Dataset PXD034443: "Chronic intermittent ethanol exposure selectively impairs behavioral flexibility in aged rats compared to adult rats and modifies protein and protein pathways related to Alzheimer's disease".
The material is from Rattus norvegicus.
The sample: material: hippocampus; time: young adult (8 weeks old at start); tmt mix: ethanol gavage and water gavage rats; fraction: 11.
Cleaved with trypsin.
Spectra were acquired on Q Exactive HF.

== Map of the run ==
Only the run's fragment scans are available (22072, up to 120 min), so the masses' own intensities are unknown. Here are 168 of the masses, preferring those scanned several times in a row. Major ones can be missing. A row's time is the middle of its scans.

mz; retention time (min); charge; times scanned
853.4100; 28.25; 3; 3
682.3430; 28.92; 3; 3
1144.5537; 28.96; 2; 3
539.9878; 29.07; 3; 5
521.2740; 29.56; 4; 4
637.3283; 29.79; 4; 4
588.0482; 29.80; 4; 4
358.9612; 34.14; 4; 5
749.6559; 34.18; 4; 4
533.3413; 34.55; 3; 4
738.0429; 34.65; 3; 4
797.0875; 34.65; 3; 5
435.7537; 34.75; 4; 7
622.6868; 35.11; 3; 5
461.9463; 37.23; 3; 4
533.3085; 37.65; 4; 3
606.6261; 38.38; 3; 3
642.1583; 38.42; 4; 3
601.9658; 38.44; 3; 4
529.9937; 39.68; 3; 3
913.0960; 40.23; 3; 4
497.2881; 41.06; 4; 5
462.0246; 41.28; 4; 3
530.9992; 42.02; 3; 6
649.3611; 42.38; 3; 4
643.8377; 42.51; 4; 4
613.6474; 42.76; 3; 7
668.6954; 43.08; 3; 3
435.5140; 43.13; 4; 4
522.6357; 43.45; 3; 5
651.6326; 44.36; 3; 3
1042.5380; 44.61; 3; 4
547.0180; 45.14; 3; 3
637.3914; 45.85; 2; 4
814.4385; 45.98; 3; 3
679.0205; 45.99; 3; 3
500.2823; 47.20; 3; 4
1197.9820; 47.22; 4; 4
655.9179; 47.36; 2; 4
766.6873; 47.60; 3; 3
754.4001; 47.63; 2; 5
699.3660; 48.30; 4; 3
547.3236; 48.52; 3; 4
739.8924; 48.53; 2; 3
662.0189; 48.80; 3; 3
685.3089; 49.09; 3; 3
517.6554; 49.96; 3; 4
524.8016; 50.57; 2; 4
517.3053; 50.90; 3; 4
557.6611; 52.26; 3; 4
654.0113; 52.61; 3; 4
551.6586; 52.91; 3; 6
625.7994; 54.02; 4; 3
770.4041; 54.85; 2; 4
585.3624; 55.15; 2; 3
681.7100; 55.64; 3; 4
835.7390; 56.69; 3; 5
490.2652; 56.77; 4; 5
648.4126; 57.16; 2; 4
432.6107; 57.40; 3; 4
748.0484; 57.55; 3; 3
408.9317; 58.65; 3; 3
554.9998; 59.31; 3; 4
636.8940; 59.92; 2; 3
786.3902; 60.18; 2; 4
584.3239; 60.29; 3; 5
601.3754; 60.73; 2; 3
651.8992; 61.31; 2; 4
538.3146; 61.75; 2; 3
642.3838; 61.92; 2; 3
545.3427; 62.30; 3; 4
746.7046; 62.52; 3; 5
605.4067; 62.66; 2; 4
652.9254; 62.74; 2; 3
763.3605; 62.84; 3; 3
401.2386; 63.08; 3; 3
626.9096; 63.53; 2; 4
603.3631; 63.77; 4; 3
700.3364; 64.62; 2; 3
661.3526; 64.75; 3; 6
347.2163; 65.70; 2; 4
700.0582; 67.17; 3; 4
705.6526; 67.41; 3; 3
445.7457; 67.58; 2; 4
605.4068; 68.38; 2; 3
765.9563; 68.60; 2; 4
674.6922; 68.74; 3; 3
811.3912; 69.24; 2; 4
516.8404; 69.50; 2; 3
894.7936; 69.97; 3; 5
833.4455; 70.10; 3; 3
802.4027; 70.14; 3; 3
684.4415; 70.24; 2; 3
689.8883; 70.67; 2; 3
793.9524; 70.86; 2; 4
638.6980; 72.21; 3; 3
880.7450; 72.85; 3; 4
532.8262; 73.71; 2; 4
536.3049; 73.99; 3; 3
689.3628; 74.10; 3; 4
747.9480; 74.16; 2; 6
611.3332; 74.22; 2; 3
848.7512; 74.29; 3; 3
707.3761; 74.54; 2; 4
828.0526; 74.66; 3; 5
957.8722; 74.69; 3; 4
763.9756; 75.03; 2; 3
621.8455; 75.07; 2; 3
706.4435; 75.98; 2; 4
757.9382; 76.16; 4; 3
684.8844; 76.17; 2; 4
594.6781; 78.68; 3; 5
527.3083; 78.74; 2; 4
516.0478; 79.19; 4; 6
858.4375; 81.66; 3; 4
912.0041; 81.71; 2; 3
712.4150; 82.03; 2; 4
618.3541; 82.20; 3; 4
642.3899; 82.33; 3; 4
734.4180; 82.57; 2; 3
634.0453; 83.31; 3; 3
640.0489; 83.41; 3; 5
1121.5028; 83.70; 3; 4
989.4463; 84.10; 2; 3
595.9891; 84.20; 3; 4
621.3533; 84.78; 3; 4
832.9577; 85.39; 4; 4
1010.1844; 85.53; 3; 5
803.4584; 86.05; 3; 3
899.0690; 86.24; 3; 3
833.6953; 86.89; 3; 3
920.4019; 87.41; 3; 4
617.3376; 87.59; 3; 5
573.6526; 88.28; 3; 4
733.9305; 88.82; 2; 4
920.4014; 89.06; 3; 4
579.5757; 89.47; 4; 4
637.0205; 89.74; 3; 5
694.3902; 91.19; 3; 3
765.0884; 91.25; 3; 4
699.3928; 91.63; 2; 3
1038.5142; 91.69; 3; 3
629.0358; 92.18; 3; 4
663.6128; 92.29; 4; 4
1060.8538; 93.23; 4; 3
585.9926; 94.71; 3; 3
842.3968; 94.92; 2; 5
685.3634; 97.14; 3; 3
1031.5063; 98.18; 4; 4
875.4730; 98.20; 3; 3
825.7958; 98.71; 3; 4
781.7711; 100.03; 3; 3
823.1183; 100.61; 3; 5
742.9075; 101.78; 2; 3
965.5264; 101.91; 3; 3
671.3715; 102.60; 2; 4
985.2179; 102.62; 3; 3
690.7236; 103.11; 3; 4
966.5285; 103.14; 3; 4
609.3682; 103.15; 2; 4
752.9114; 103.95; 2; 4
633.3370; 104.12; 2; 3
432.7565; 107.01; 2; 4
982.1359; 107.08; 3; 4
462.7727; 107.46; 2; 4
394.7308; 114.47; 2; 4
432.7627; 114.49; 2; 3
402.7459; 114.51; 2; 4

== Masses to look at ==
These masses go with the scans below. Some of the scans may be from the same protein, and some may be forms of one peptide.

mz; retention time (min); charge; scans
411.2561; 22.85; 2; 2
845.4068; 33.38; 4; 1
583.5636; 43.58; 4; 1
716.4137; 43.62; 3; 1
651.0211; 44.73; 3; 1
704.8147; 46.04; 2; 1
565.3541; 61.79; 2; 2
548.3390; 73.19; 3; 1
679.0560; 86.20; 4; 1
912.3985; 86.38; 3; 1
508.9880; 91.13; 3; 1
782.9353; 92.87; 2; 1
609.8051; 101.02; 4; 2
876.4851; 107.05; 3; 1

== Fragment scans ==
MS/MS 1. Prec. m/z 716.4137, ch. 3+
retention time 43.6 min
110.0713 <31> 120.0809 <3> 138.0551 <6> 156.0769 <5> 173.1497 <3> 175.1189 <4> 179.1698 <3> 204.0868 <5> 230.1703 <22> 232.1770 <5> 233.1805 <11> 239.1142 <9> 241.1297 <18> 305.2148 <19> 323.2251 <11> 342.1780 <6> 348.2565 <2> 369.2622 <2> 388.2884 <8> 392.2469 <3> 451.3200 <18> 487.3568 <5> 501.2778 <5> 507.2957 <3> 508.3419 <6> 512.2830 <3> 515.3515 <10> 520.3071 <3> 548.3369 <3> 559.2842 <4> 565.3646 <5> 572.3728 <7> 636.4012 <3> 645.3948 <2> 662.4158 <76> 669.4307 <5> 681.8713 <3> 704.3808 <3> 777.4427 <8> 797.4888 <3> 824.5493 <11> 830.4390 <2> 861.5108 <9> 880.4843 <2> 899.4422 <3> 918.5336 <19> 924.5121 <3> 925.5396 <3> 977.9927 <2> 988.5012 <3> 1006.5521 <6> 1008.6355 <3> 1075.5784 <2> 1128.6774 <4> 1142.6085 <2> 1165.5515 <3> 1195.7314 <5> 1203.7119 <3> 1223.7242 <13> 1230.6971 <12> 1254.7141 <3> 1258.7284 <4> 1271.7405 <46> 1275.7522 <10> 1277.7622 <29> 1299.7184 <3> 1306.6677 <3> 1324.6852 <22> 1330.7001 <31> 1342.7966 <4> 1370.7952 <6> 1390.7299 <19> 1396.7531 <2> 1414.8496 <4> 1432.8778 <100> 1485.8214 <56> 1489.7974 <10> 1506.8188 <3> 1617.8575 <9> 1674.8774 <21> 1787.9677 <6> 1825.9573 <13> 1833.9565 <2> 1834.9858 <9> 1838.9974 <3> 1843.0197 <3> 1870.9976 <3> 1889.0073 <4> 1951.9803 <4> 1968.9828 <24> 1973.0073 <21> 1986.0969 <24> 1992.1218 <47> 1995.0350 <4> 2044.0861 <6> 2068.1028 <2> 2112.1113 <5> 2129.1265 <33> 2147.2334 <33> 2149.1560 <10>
Ion assignments:
120.0809,imm. F
305.2148,intact tag
392.2469,b1
451.3200,y1
548.3369,b5^2
565.3646,y2
645.3948,y3-NH3
662.4158,y3
777.4427,y4
824.5493,b2
924.5121,y5
1008.6355,b4
1195.7314,a6
1223.7242,b6
1306.6677,y9-NH3
1342.7966,a7
1370.7952,b7
1485.8214,b8
2147.2334,precursor
Peptide matches: {"[TMTpro]-SK[TMTpro]PSSQFDPNK[TMTpro]": "99%"}
From: Exosome complex component 10 (Exosc10, D4A1X2)

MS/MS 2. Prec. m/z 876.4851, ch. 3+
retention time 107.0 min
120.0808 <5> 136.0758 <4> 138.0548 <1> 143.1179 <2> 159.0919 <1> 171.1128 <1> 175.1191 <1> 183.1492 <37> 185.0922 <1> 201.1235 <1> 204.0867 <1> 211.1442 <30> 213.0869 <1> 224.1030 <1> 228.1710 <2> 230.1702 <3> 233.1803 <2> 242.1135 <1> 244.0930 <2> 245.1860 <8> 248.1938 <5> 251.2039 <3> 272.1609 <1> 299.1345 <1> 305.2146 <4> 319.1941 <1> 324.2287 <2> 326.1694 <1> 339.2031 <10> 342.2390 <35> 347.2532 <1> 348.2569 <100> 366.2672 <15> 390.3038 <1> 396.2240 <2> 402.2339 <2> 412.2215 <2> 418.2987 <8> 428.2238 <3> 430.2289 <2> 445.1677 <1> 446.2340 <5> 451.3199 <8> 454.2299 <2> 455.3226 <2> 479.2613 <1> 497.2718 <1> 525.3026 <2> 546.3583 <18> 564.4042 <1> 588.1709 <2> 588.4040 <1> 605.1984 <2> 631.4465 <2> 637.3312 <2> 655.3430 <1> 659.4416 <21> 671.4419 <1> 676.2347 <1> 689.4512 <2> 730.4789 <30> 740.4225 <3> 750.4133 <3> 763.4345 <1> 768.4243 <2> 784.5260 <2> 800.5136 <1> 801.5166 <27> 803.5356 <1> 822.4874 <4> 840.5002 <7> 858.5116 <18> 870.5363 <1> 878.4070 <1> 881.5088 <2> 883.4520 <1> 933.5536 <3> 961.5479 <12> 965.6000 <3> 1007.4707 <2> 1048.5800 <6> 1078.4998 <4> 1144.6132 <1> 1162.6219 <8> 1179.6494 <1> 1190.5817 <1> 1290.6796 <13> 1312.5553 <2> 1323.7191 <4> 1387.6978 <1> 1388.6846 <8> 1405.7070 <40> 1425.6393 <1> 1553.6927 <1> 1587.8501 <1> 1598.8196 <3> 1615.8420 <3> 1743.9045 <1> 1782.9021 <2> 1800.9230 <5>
Ion assignments:
143.1179,GL-CO internal
171.1128,GL internal
183.1492,PL-CO internal
185.0922,DP-CO internal
211.1442,PL internal
213.0869,DP internal
244.0930,QD internal
245.1860,y2
272.1609,TGL internal
305.2146,intact tag
324.2287,y3-H2O
326.1694,DPL internal
339.2031,PLQ internal
342.2390,y3
390.3038,a1
396.2240,PLQG internal
418.2987,b1
445.1677,SNQD internal
454.2299,QDPL internal
455.3226,y4
497.2718,PLQGT internal
546.3583,b2
631.4465,a3
659.4416,b3
730.4789,b4
801.5166,b5
933.5536,a6
961.5479,b6
1048.5800,b7
1144.6132,b8-H2O
1162.6219,b8
1290.6796,b9
1387.6978,b10-H2O
1388.6846,b10-NH3
1405.7070,b10
1587.8501,a12
1598.8196,b12-NH3
1615.8420,b12
1743.9045,b13
1782.9021,b14-H2O
1800.9230,b14
Peptide matches: {"[TMTpro]-LQIAAC[Carbamidomethyl]SNQDPLQGTTGLIPLL": "99%"}
From: Superoxide dismutase [Mn], mitochondrial (Sod2, P07895)

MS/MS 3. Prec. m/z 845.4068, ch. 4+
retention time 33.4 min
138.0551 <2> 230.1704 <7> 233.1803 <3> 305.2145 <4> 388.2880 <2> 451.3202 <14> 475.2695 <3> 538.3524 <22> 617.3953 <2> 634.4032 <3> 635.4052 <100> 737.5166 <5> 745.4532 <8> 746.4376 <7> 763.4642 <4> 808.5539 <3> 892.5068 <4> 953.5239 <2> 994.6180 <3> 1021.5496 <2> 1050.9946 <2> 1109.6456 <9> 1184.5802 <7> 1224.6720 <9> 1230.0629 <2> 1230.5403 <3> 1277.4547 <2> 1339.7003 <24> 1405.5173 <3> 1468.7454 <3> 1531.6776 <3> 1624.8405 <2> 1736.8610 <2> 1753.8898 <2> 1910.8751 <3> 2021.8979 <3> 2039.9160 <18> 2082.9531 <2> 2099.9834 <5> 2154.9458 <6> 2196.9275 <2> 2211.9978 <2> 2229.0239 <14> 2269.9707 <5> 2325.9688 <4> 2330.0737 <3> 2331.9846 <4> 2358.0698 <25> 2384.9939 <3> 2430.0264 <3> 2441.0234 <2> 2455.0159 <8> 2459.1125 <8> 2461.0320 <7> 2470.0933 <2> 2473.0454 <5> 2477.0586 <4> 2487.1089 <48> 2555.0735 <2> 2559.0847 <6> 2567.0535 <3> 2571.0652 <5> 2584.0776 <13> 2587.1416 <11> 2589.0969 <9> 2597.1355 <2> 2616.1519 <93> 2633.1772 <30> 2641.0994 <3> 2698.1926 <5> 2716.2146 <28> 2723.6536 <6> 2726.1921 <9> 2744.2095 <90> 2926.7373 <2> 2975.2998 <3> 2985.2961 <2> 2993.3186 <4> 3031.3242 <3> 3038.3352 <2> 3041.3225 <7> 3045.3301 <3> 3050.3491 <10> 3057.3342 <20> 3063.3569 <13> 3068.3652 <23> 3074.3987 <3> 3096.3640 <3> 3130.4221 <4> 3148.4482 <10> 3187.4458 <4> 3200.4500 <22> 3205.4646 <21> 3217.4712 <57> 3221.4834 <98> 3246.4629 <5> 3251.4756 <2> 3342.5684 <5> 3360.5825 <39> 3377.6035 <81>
Ion assignments:
305.2145,intact tag
451.3202,y1
538.3524,y2
617.3953,y3-H2O
635.4052,y3
737.5166,b1
745.4532,y4-H2O
746.4376,y4-NH3
763.4642,y4
808.5539,b2
892.5068,y5
994.6180,b4
1021.5496,y6
1109.6456,b5
1224.6720,b6
1339.7003,b7
1468.7454,b8
1624.8405,b9
1736.8610,b10-NH3
1753.8898,b10
1910.8751,y13
2021.8979,y14-H2O
2039.9160,y14
2082.9531,b13-NH3
2099.9834,b13
2154.9458,y15
2211.9978,b14-NH3
2229.0239,b14
2269.9707,y16
2330.0737,a15
2358.0698,b15
2384.9939,y17
2459.1125,a16
2470.0933,b16-NH3
2487.1089,b16
2571.0652,y19
2616.1519,b17
2716.2146,a18
2726.1921,b18-H2O
2744.2095,b18
Peptide matches: {"[TMTpro]-K[TMTpro]AGEDDDEREC[Carbamidomethyl]GEEEEEQPSK[TMTpro]": "99%"}
From: Spliceosome associated factor 3, U4/U6 recycling protein (Sart3, D3ZAS8)

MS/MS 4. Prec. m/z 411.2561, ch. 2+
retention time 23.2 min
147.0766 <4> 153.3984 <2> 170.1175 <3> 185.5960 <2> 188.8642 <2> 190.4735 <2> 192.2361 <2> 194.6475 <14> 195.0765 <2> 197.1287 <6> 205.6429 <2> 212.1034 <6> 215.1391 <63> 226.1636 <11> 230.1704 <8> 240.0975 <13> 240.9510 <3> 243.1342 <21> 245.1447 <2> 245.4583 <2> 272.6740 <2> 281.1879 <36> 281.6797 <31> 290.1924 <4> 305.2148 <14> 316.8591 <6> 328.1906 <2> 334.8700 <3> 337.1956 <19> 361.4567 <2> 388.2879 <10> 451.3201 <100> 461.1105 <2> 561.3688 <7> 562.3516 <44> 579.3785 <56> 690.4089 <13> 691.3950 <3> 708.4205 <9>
Ion assignments: no ion series assigned
Peptide matches: unidentified

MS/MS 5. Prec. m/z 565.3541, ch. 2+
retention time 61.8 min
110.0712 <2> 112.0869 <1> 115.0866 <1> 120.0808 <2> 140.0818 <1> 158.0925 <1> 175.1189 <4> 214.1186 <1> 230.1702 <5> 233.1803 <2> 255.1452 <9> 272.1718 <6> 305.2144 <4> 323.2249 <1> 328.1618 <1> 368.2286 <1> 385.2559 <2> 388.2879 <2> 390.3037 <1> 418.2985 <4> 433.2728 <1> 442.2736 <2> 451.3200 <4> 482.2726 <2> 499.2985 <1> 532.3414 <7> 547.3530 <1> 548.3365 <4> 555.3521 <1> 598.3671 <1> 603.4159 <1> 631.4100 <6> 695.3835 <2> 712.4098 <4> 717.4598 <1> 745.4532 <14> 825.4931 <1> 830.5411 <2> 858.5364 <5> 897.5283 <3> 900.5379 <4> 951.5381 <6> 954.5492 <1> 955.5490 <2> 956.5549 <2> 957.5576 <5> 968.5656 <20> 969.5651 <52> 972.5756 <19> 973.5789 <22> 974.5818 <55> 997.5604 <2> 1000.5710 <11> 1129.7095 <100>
Ion assignments:
112.0869,imm. R-NH3
158.0925,y1-NH3
175.1189,y1
255.1452,y2-NH3
272.1718,y2
305.2144,intact tag
368.2286,y3-NH3
385.2559,y3
390.3037,a1
418.2985,b1
482.2726,y4-NH3
499.2985,y4
532.3414,b2
598.3671,y5
603.4159,a3
631.4100,b3
695.3835,y6-NH3
712.4098,y6
717.4598,a4
745.4532,b4
830.5411,a5
858.5364,b5
Peptide matches: {"[TMTpro]-LNVNLPR": "99%"}
From: Phosphoinositide phospholipase C (Plch2, A0A8I6GLE1)

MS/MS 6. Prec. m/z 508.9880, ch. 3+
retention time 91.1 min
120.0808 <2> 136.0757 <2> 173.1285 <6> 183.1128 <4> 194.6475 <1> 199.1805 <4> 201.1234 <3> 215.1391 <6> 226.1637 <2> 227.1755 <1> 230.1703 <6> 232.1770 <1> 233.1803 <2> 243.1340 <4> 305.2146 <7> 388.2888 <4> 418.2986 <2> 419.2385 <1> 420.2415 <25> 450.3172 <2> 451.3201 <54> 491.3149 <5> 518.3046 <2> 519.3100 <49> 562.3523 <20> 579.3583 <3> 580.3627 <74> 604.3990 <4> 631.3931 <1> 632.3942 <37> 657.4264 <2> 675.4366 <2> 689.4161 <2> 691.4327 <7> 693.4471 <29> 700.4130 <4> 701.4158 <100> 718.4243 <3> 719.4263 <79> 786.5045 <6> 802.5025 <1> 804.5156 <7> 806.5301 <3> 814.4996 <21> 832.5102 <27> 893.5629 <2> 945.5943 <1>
Ion assignments:
173.1285,LS-CO internal
183.1128,LS-H2O internal
199.1805,LL-CO internal
201.1234,LS internal
215.1391,LE-CO internal
226.1637,y1^2
227.1755,LL internal
243.1340,LE internal
305.2146,intact tag
420.2415,b1
451.3201,y1
491.3149,a2
519.3100,b2
562.3523,y2-H2O
580.3627,y2
604.3990,a3
632.3942,b3
675.4366,y3-H2O
691.4327,a4
693.4471,y3
701.4158,b4-H2O
719.4263,b4
804.5156,a5
806.5301,y4
814.4996,b5-H2O
832.5102,b5
893.5629,y5
945.5943,b6
Peptide matches: {"[TMTpro]-DVLSLLEK[TMTpro]": "99%"}
From: 14-3-3 protein zeta/delta (Ywhaz, P63102)

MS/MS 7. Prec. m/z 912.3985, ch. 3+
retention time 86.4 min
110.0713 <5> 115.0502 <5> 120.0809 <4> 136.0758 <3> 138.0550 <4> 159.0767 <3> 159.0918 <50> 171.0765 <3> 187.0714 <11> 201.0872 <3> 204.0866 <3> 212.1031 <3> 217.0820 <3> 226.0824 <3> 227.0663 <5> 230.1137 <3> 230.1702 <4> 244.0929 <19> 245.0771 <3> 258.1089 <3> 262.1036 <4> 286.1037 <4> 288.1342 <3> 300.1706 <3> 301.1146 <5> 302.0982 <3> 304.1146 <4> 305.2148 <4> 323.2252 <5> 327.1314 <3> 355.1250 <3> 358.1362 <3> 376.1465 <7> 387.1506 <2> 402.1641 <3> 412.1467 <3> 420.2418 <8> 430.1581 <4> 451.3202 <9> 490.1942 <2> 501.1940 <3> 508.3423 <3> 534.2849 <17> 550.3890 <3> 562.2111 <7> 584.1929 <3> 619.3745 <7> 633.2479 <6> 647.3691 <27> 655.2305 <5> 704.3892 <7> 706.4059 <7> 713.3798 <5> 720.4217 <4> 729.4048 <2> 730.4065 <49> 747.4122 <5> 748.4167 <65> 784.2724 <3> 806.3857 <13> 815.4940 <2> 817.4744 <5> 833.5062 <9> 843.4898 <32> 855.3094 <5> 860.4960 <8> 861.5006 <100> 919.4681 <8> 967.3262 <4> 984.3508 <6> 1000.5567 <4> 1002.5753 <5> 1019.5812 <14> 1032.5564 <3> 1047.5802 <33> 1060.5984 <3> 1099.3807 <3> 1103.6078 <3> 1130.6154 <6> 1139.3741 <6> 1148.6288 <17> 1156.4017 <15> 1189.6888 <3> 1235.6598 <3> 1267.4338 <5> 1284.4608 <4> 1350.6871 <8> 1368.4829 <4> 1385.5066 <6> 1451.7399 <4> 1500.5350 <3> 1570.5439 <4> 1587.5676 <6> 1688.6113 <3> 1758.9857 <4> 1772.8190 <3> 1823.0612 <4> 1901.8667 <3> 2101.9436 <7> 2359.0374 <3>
Ion assignments:
115.0502,y1-H2O
159.0767,GE-CO internal
159.0918,imm. W
187.0714,GE internal
201.0872,EA internal
212.1031,TQ-H2O internal
217.0820,DT internal
230.1137,TQ internal
244.0929,y2-H2O
245.0771,y2-NH3
258.1089,AGE internal
262.1036,y2
286.1037,TSD-H2O internal
288.1342,WT internal
300.1706,LW internal
301.1146,y3-H2O
302.0982,y3-NH3
304.1146,TSD internal
305.2148,intact tag
358.1362,y4-H2O
376.1465,y4
402.1641,DTQG internal
420.2418,b1
430.1581,QGDE internal
490.1942,WTSD internal
534.2849,b2
562.2111,y6
619.3745,a3
633.2479,y7
647.3691,b3
720.4217,a4
730.4065,b4-H2O
748.4167,b4
784.2724,y8
833.5062,a5
843.4898,b5-H2O
855.3094,y9
861.5006,b5
967.3262,y10-NH3
984.3508,y10
1019.5812,a6
1047.5802,b6
1099.3807,y11
1130.6154,b7-H2O
1139.3741,y12-NH3
1148.6288,b7
1156.4017,y12
1235.6598,b8
1267.4338,y13-NH3
1284.4608,y13
1350.6871,b9
1368.4829,y14-NH3
1385.5066,y14
1451.7399,b10
1500.5350,y15
1570.5439,y16-NH3
1587.5676,y16
1688.6113,y17
Peptide matches: {"[TMTpro]-DNLTLWTSDTQGDEAEAGEGGEN with a sodium ion in place of a proton (+21.982 Da) (unlocalised)": "90%"}
From: 14-3-3 protein zeta/delta (Ywhaz, P63102)

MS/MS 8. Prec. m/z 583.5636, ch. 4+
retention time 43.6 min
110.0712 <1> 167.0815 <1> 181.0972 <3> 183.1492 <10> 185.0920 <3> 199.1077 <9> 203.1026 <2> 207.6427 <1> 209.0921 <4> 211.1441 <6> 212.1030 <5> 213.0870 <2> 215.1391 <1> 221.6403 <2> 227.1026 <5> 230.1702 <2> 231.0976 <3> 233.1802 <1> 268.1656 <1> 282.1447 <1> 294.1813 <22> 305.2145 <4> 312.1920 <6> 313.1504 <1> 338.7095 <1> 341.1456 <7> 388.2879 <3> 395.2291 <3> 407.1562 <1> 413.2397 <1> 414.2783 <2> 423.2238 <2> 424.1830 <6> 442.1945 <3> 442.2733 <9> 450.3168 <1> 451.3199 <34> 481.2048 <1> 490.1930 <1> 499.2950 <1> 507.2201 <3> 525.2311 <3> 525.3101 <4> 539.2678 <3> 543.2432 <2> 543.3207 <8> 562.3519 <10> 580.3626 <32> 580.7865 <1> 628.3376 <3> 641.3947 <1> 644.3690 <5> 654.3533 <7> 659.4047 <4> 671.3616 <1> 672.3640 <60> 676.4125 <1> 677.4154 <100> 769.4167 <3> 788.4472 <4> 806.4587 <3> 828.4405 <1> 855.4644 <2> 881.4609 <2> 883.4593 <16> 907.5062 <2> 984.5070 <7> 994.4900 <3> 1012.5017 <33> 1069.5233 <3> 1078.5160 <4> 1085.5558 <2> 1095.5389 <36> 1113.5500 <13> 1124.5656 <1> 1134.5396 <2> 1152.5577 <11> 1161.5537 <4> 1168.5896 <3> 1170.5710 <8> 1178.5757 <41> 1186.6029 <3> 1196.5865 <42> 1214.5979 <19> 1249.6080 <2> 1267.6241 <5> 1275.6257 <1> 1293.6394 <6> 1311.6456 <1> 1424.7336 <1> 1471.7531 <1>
Ion assignments:
110.0712,imm. H
181.0972,TP-H2O internal
183.1492,PL-CO internal
185.0920,TT-H2O internal
199.1077,TP internal
203.1026,TT internal
209.0921,EP-H2O internal
211.1441,PL internal
212.1030,PN internal
213.0870,TE-H2O internal
215.1391,LT internal
221.6403,b1^2
227.1026,EP internal
231.0976,TE internal
294.1813,TPL-H2O internal
305.2145,intact tag
312.1920,TPL internal
341.1456,EPN internal
413.2397,TTPL internal
414.2783,a1
442.1945,TEPN internal
442.2733,b1
451.3199,y1
525.3101,b2-H2O
543.2432,PNETT internal
543.3207,b2
562.3519,y2-H2O
580.3626,y2
644.3690,a3
654.3533,b3-H2O
659.4047,y3-H2O
672.3640,b3
677.4154,y3
769.4167,b4
788.4472,y4-H2O
806.4587,y4
855.4644,a5
883.4593,b5
907.5062,y5
984.5070,a6
994.4900,b6-H2O
1012.5017,b6
1085.5558,a7
1095.5389,b7-H2O
1113.5500,b7
1186.6029,a8
1196.5865,b8-H2O
1214.5979,b8
1293.6394,b9-H2O
1311.6456,b9
1424.7336,b10
Peptide matches: {"[TMTpro]-HTEPNETTPLTEPEK[TMTpro]": "99%"}
From: Neural cell adhesion molecule 1 (Ncam1, P13596)

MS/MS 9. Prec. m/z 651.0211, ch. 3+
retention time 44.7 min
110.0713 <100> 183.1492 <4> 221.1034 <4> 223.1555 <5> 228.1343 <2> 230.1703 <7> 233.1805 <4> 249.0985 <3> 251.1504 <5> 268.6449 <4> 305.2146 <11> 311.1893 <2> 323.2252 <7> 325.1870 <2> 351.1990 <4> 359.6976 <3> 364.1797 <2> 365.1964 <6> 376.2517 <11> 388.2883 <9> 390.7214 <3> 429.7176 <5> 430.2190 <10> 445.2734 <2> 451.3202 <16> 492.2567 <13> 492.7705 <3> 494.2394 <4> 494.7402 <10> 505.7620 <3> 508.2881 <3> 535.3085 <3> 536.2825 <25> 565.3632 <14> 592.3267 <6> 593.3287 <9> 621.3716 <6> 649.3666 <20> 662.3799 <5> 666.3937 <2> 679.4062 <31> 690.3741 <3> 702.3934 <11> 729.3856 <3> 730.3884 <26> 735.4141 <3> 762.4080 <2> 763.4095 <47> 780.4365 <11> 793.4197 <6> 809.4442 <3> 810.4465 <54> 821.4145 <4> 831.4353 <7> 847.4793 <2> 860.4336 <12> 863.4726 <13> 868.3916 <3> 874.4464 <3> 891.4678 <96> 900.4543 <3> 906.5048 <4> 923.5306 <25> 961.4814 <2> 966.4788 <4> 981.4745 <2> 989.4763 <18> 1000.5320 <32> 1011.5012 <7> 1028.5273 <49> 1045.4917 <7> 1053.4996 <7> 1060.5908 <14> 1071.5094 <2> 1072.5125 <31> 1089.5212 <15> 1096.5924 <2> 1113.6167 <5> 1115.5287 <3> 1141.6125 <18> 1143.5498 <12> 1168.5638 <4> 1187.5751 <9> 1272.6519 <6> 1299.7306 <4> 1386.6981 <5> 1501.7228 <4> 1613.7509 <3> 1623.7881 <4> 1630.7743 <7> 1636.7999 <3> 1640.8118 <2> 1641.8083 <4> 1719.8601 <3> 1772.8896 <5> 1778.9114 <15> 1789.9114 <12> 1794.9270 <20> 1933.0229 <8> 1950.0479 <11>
Ion assignments:
110.0713,imm. H
223.1555,HL-CO internal
228.1343,IN internal
251.1504,HL internal
305.2146,intact tag
376.2517,b1
451.3202,y1
505.7620,b6-H2O^2
508.2881,a2
536.2825,b2
565.3632,y2
621.3716,a3
649.3666,b3
662.3799,y3-NH3
679.4062,y3
735.4141,a4
763.4095,b4
793.4197,y4-NH3
810.4465,y4
863.4726,a5
874.4464,b5-NH3
891.4678,b5
906.5048,y5-NH3
923.5306,y5
1000.5320,a6
1011.5012,b6-NH3
1028.5273,b6
1060.5908,y6
1113.6167,a7
1141.6125,b7
1272.6519,b8
1386.6981,b9
Peptide matches: {"[TMTpro]-AC[Carbamidomethyl]INQHLMNNK[TMTpro]": "99%"}
From: E3 ubiquitin-protein ligase RNF123 (Rnf123, D3ZXK7)

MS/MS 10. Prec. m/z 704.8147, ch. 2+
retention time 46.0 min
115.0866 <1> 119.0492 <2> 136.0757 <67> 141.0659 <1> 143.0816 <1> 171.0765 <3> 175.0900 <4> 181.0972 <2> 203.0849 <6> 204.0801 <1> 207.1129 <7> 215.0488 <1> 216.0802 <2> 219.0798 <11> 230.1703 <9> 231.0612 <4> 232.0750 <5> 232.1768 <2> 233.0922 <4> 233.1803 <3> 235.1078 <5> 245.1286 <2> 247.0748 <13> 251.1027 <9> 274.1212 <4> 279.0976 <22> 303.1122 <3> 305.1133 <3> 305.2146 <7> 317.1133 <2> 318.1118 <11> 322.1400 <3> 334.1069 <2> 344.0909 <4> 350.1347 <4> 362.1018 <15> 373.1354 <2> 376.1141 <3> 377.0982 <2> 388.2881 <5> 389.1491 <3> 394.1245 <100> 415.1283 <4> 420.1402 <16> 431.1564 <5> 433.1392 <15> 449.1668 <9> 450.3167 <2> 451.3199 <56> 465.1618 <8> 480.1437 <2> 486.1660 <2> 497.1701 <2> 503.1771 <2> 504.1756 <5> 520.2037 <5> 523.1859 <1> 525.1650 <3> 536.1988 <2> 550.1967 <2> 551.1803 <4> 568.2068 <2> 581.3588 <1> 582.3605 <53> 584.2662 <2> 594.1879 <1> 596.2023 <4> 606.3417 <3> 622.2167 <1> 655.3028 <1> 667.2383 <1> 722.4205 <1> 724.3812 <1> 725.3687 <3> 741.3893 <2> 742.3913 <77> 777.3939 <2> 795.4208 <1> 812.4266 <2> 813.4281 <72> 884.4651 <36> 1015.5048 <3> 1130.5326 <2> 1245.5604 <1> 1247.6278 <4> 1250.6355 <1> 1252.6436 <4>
Ion assignments:
115.0866,AA-CO internal
136.0757,imm. Y
143.0816,AA internal
175.0900,MA-CO internal
203.0849,MA internal
204.0801,AC[Carbamidomethyl]-CO internal
219.0798,DM-CO internal
231.0612,DD internal
232.0750,AC[Carbamidomethyl] internal
247.0748,DM internal
251.1027,a2
274.1212,MAA internal
279.0976,b2
303.1122,AAC[Carbamidomethyl] internal
305.2146,intact tag
318.1118,DMA internal
362.1018,DDM internal
376.1141,b3-H2O
389.1491,DMAA internal
394.1245,b3
433.1392,DDMA internal
451.3199,y1
497.1701,a4
525.1650,b4
568.2068,a5
582.3605,y2
596.2023,b5
667.2383,b6
724.3812,y3-H2O
725.3687,y3-NH3
742.3913,y3
795.4208,y4-H2O
813.4281,y4
884.4651,y5
1015.5048,y6
1130.5326,y7
1245.5604,y8
Peptide matches: {"YDDMAAC[Carbamidomethyl]MK[TMTpro]": "99%"}
From: 14-3-3 protein zeta/delta (Ywhaz, P63102)

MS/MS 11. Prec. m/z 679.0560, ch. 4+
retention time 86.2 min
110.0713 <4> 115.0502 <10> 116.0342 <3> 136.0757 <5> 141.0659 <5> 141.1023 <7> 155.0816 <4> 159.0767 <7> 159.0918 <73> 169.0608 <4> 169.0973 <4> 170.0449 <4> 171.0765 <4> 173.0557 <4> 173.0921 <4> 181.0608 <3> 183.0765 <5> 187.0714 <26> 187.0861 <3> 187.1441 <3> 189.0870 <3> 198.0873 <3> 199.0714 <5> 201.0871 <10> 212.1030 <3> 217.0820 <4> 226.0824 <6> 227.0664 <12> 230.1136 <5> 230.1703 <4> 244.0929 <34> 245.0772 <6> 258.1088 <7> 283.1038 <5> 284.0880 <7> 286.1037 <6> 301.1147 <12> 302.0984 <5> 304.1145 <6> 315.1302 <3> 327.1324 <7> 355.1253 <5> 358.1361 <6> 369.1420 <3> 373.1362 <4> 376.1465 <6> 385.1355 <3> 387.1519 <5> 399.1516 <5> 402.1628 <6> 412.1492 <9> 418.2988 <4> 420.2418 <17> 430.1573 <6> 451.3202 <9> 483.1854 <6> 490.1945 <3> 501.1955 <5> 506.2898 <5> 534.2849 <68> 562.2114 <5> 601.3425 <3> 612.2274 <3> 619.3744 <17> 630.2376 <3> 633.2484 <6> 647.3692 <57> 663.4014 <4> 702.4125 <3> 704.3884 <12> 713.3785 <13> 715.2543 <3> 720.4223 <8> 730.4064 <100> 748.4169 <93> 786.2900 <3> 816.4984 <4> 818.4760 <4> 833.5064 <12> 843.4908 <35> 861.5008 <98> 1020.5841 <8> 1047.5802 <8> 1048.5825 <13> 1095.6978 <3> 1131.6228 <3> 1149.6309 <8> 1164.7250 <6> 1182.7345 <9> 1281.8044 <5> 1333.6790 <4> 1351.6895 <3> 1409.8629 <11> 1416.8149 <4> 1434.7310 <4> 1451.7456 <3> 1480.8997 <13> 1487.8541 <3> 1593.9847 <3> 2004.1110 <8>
Against scan 7, the neutral mass is about 21.98 Da lighter. The peaks in common include that scan's b3, b4, b5, b6, b10, y4, y6 and y7.
Ion assignments:
115.0502,y1-H2O
116.0342,y1-NH3
159.0767,GE-CO internal
159.0918,imm. W
169.0608,GE-H2O internal
171.0765,TS-H2O internal
173.0557,GD internal
173.0921,EA-CO internal
183.0765,EA-H2O internal
187.0714,GE internal
189.0870,TS internal
199.0714,DT-H2O internal
201.0871,EA internal
212.1030,TQ-H2O internal
217.0820,DT internal
230.1136,TQ internal
244.0929,y2-H2O
245.0772,y2-NH3
258.1088,EAG internal
286.1037,TSD-H2O internal
301.1147,y3-H2O
302.0984,y3-NH3
304.1145,TSD internal
315.1302,AGEG internal
358.1361,y4-H2O
373.1362,GDEA internal
376.1465,y4
387.1519,EAGE internal
402.1628,DTQG internal
420.2418,b1
430.1573,QGDE internal
490.1945,WTSD internal
506.2898,a2
534.2849,b2
562.2114,y6
619.3744,a3
633.2484,y7
647.3692,b3
720.4223,a4
730.4064,b4-H2O
748.4169,b4
833.5064,a5
843.4908,b5-H2O
861.5008,b5
1047.5802,b6
1451.7456,b10
Peptide matches: {"[TMTpro]-DNLTLWTSDTQGDEAEAGEGGEN": "90%"}
From: 14-3-3 protein zeta/delta (Ywhaz, P63102)

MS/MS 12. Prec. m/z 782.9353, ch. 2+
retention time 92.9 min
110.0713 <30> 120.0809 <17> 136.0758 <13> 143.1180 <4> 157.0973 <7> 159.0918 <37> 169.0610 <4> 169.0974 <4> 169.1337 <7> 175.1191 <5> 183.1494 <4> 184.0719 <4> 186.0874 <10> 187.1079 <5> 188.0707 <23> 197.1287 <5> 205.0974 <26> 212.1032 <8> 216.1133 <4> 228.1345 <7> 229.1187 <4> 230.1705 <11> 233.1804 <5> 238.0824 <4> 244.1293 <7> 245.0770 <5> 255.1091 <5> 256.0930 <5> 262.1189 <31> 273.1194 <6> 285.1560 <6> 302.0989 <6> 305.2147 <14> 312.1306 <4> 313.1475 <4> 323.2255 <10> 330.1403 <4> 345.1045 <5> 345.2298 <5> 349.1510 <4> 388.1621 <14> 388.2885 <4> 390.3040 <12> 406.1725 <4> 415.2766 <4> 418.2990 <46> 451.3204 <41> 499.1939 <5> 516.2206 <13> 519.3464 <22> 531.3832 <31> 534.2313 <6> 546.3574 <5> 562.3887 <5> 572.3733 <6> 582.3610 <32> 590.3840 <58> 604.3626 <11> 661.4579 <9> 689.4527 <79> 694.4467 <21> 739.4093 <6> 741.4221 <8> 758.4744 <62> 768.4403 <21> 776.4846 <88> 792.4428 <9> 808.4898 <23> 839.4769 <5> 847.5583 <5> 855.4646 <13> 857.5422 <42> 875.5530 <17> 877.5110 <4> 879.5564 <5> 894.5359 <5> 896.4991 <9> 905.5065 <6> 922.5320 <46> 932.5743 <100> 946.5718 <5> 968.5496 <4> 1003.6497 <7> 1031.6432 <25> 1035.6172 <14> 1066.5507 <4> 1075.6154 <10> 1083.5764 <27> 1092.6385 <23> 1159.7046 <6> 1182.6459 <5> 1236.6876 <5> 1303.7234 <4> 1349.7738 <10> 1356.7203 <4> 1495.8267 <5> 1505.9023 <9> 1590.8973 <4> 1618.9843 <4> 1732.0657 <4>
Ion assignments:
157.0973,VG internal
159.0918,imm. W
169.0974,VS-H2O internal
186.0874,QG internal
187.1079,VS internal
205.0974,y1
228.1345,VQ internal
244.1293,SVG internal
255.1091,QGS-H2O internal
262.1189,y2
273.1194,QGS internal
285.1560,GVQ internal
305.2147,intact tag
330.1403,QGSG internal
349.1510,y3
388.1621,y4-H2O
390.3040,a1
406.1725,y4
418.2990,b1
516.2206,y5-H2O
519.3464,b2
534.2313,y5
562.3887,a3
572.3733,b3-H2O
590.3840,b3
661.4579,a4
689.4527,b4
758.4744,b5-H2O
776.4846,b5
847.5583,a6
857.5422,b6-H2O
875.5530,b6
932.5743,b7
1003.6497,a8
1031.6432,b8
1159.7046,b9
Peptide matches: {"[TMTpro]-LTAVSVGVQGSGW": "99%"}
From: Superoxide dismutase [Mn], mitochondrial (Sod2, P07895)

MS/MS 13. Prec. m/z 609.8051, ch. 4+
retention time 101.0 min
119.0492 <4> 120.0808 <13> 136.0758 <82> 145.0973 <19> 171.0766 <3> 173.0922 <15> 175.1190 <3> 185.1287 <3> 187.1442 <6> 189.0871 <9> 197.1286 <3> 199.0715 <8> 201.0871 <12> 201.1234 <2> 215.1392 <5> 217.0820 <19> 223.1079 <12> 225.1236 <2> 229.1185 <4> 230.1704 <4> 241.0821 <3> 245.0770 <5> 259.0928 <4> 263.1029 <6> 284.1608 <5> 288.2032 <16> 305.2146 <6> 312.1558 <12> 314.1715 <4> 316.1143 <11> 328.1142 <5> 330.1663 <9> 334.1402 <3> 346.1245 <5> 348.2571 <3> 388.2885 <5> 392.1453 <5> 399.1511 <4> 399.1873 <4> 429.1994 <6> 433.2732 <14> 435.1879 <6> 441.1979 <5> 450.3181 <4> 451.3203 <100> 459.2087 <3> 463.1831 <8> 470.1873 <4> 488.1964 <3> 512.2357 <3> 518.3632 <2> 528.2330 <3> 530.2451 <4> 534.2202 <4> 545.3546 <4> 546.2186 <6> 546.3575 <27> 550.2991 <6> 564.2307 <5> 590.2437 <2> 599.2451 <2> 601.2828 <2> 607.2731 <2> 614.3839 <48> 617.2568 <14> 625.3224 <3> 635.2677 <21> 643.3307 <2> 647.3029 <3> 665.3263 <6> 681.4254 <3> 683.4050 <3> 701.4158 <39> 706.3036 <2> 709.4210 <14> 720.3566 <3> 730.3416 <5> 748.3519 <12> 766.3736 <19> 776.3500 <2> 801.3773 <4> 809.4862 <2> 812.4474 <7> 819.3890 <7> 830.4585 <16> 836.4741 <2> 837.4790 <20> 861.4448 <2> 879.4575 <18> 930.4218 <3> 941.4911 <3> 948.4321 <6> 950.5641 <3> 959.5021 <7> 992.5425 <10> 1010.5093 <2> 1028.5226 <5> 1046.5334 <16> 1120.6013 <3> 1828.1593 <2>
Ion assignments:
120.0808,imm. F
136.0758,imm. Y
145.0973,a2
173.0922,b2
185.1287,AI internal
187.1442,TL-CO internal
189.0871,DT-CO internal
197.1286,TL-H2O internal
199.0715,DT-H2O internal
201.0871,EA internal
201.1234,LS internal
215.1392,TL internal
217.0820,DT internal
229.1185,LD internal
241.0821,EE-H2O internal
245.0770,DE internal
259.0928,EE internal
263.1029,FD internal
305.2146,intact tag
312.1558,LDT-H2O internal
314.1715,EAI internal
316.1143,DEA internal
328.1142,SEE-H2O internal
330.1663,LDT internal
334.1402,AFD internal
346.1245,SEE internal
392.1453,FDE internal
429.1994,DEAI internal
435.1879,b4
451.3203,y1
459.2087,ELDT internal
463.1831,AFDE internal
546.2186,b5-H2O
564.2307,b5
607.2731,a6
614.3839,y2
617.2568,b6-H2O
635.2677,b6
683.4050,y3-H2O
701.4158,y3
720.3566,a7
730.3416,b7-H2O
748.3519,b7
801.3773,b8-H2O
812.4474,y4-H2O
819.3890,b8
830.4585,y4
930.4218,b9-H2O
941.4911,y5-H2O
948.4321,b9
959.5021,y5
1028.5226,y6-H2O
1046.5334,y6
Peptide matches: {"TAFDEAIAELDTLSEESYK[TMTpro]": "99%"}
From: 14-3-3 protein zeta/delta (Ywhaz, P63102)

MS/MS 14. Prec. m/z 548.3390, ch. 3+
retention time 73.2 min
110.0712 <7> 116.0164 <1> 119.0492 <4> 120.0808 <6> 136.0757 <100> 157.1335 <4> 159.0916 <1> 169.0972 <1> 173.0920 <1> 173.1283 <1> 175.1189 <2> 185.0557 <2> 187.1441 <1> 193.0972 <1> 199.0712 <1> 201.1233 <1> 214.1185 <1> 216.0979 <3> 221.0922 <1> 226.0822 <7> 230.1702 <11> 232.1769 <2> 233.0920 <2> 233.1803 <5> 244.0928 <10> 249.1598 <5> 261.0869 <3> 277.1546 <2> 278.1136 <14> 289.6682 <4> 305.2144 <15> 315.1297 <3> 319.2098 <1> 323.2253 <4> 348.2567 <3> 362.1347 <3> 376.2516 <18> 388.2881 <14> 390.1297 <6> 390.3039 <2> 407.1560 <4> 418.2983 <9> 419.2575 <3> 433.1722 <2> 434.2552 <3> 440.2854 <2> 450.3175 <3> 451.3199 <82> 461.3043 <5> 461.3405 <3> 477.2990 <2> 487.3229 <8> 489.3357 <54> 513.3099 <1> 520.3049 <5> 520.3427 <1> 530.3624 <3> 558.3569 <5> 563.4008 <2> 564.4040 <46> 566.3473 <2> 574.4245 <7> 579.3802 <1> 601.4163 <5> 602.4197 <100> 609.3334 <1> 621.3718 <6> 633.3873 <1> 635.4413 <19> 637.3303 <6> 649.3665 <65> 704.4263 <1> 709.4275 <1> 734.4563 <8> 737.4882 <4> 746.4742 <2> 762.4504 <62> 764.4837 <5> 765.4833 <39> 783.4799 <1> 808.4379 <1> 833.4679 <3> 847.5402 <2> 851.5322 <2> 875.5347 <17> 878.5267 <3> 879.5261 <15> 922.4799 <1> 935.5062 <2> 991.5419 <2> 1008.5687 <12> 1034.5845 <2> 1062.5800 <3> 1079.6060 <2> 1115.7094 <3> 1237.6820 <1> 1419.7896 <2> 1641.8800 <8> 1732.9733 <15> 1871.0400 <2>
Ion assignments:
120.0808,imm. F
305.2144,intact tag
348.2567,a1
376.2516,b1
451.3199,y1
477.2990,b2
564.4040,y2
635.4413,y3
746.4742,b5
765.4833,y4-NH3
879.5261,y5-H2O
1008.5687,b7
1079.6060,b8
Peptide matches: {"[TMTpro]-ATIGVDFALK[TMTpro]": "98%"}
From: a variant or close relative of Ras-related protein Rab-7L1 (Rab29, Q63481)

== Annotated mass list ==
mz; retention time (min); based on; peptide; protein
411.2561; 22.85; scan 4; unknown; -
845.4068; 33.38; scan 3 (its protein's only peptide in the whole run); [TMTpro]-K[TMTpro]AGEDDDEREC[Carbamidomethyl]GEEEEEQPSK[TMTpro]; Sart3 (rests on one peptide)
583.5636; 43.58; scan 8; [TMTpro]-HTEPNETTPLTEPEK[TMTpro]; Ncam1
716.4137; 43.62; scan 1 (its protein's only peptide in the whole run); [TMTpro]-SK[TMTpro]PSSQFDPNK[TMTpro]; Exosc10 (rests on one peptide)
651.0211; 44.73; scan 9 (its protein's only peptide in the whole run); [TMTpro]-AC[Carbamidomethyl]INQHLMNNK[TMTpro]; Rnf123 (rests on one peptide)
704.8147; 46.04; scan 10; YDDMAAC[Carbamidomethyl]MK[TMTpro]; Ywhaz
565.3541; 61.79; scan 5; [TMTpro]-LNVNLPR; Plch2
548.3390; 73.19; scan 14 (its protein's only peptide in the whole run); [TMTpro]-ATIGVDFALK[TMTpro]; a variant or close relative of Rab29 (rests on one peptide)
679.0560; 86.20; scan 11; [TMTpro]-DNLTLWTSDTQGDEAEAGEGGEN; Ywhaz
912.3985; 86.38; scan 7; [TMTpro]-DNLTLWTSDTQGDEAEAGEGGEN with a sodium ion in place of a proton (+21.982 Da) (unlocalised); Ywhaz
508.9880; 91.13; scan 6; [TMTpro]-DVLSLLEK[TMTpro]; Ywhaz
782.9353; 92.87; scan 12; [TMTpro]-LTAVSVGVQGSGW; Sod2
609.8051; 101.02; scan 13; TAFDEAIAELDTLSEESYK[TMTpro]; Ywhaz
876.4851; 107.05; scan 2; [TMTpro]-LQIAAC[Carbamidomethyl]SNQDPLQGTTGLIPLL; Sod2

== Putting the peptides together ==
- Scans 2 and 12: 2 peptides of Superoxide dismutase [Mn], mitochondrial (Sod2, P07895). These scans cover residues 135-147 and 159-180 of its 222 residues.
- Scans 6, 7, 10, 11 and 13: 4 peptides of 14-3-3 protein zeta/delta (Ywhaz, P63102). These scans cover residues 19-27, 96-103, 194-212 and 223-245 of its 245 residues.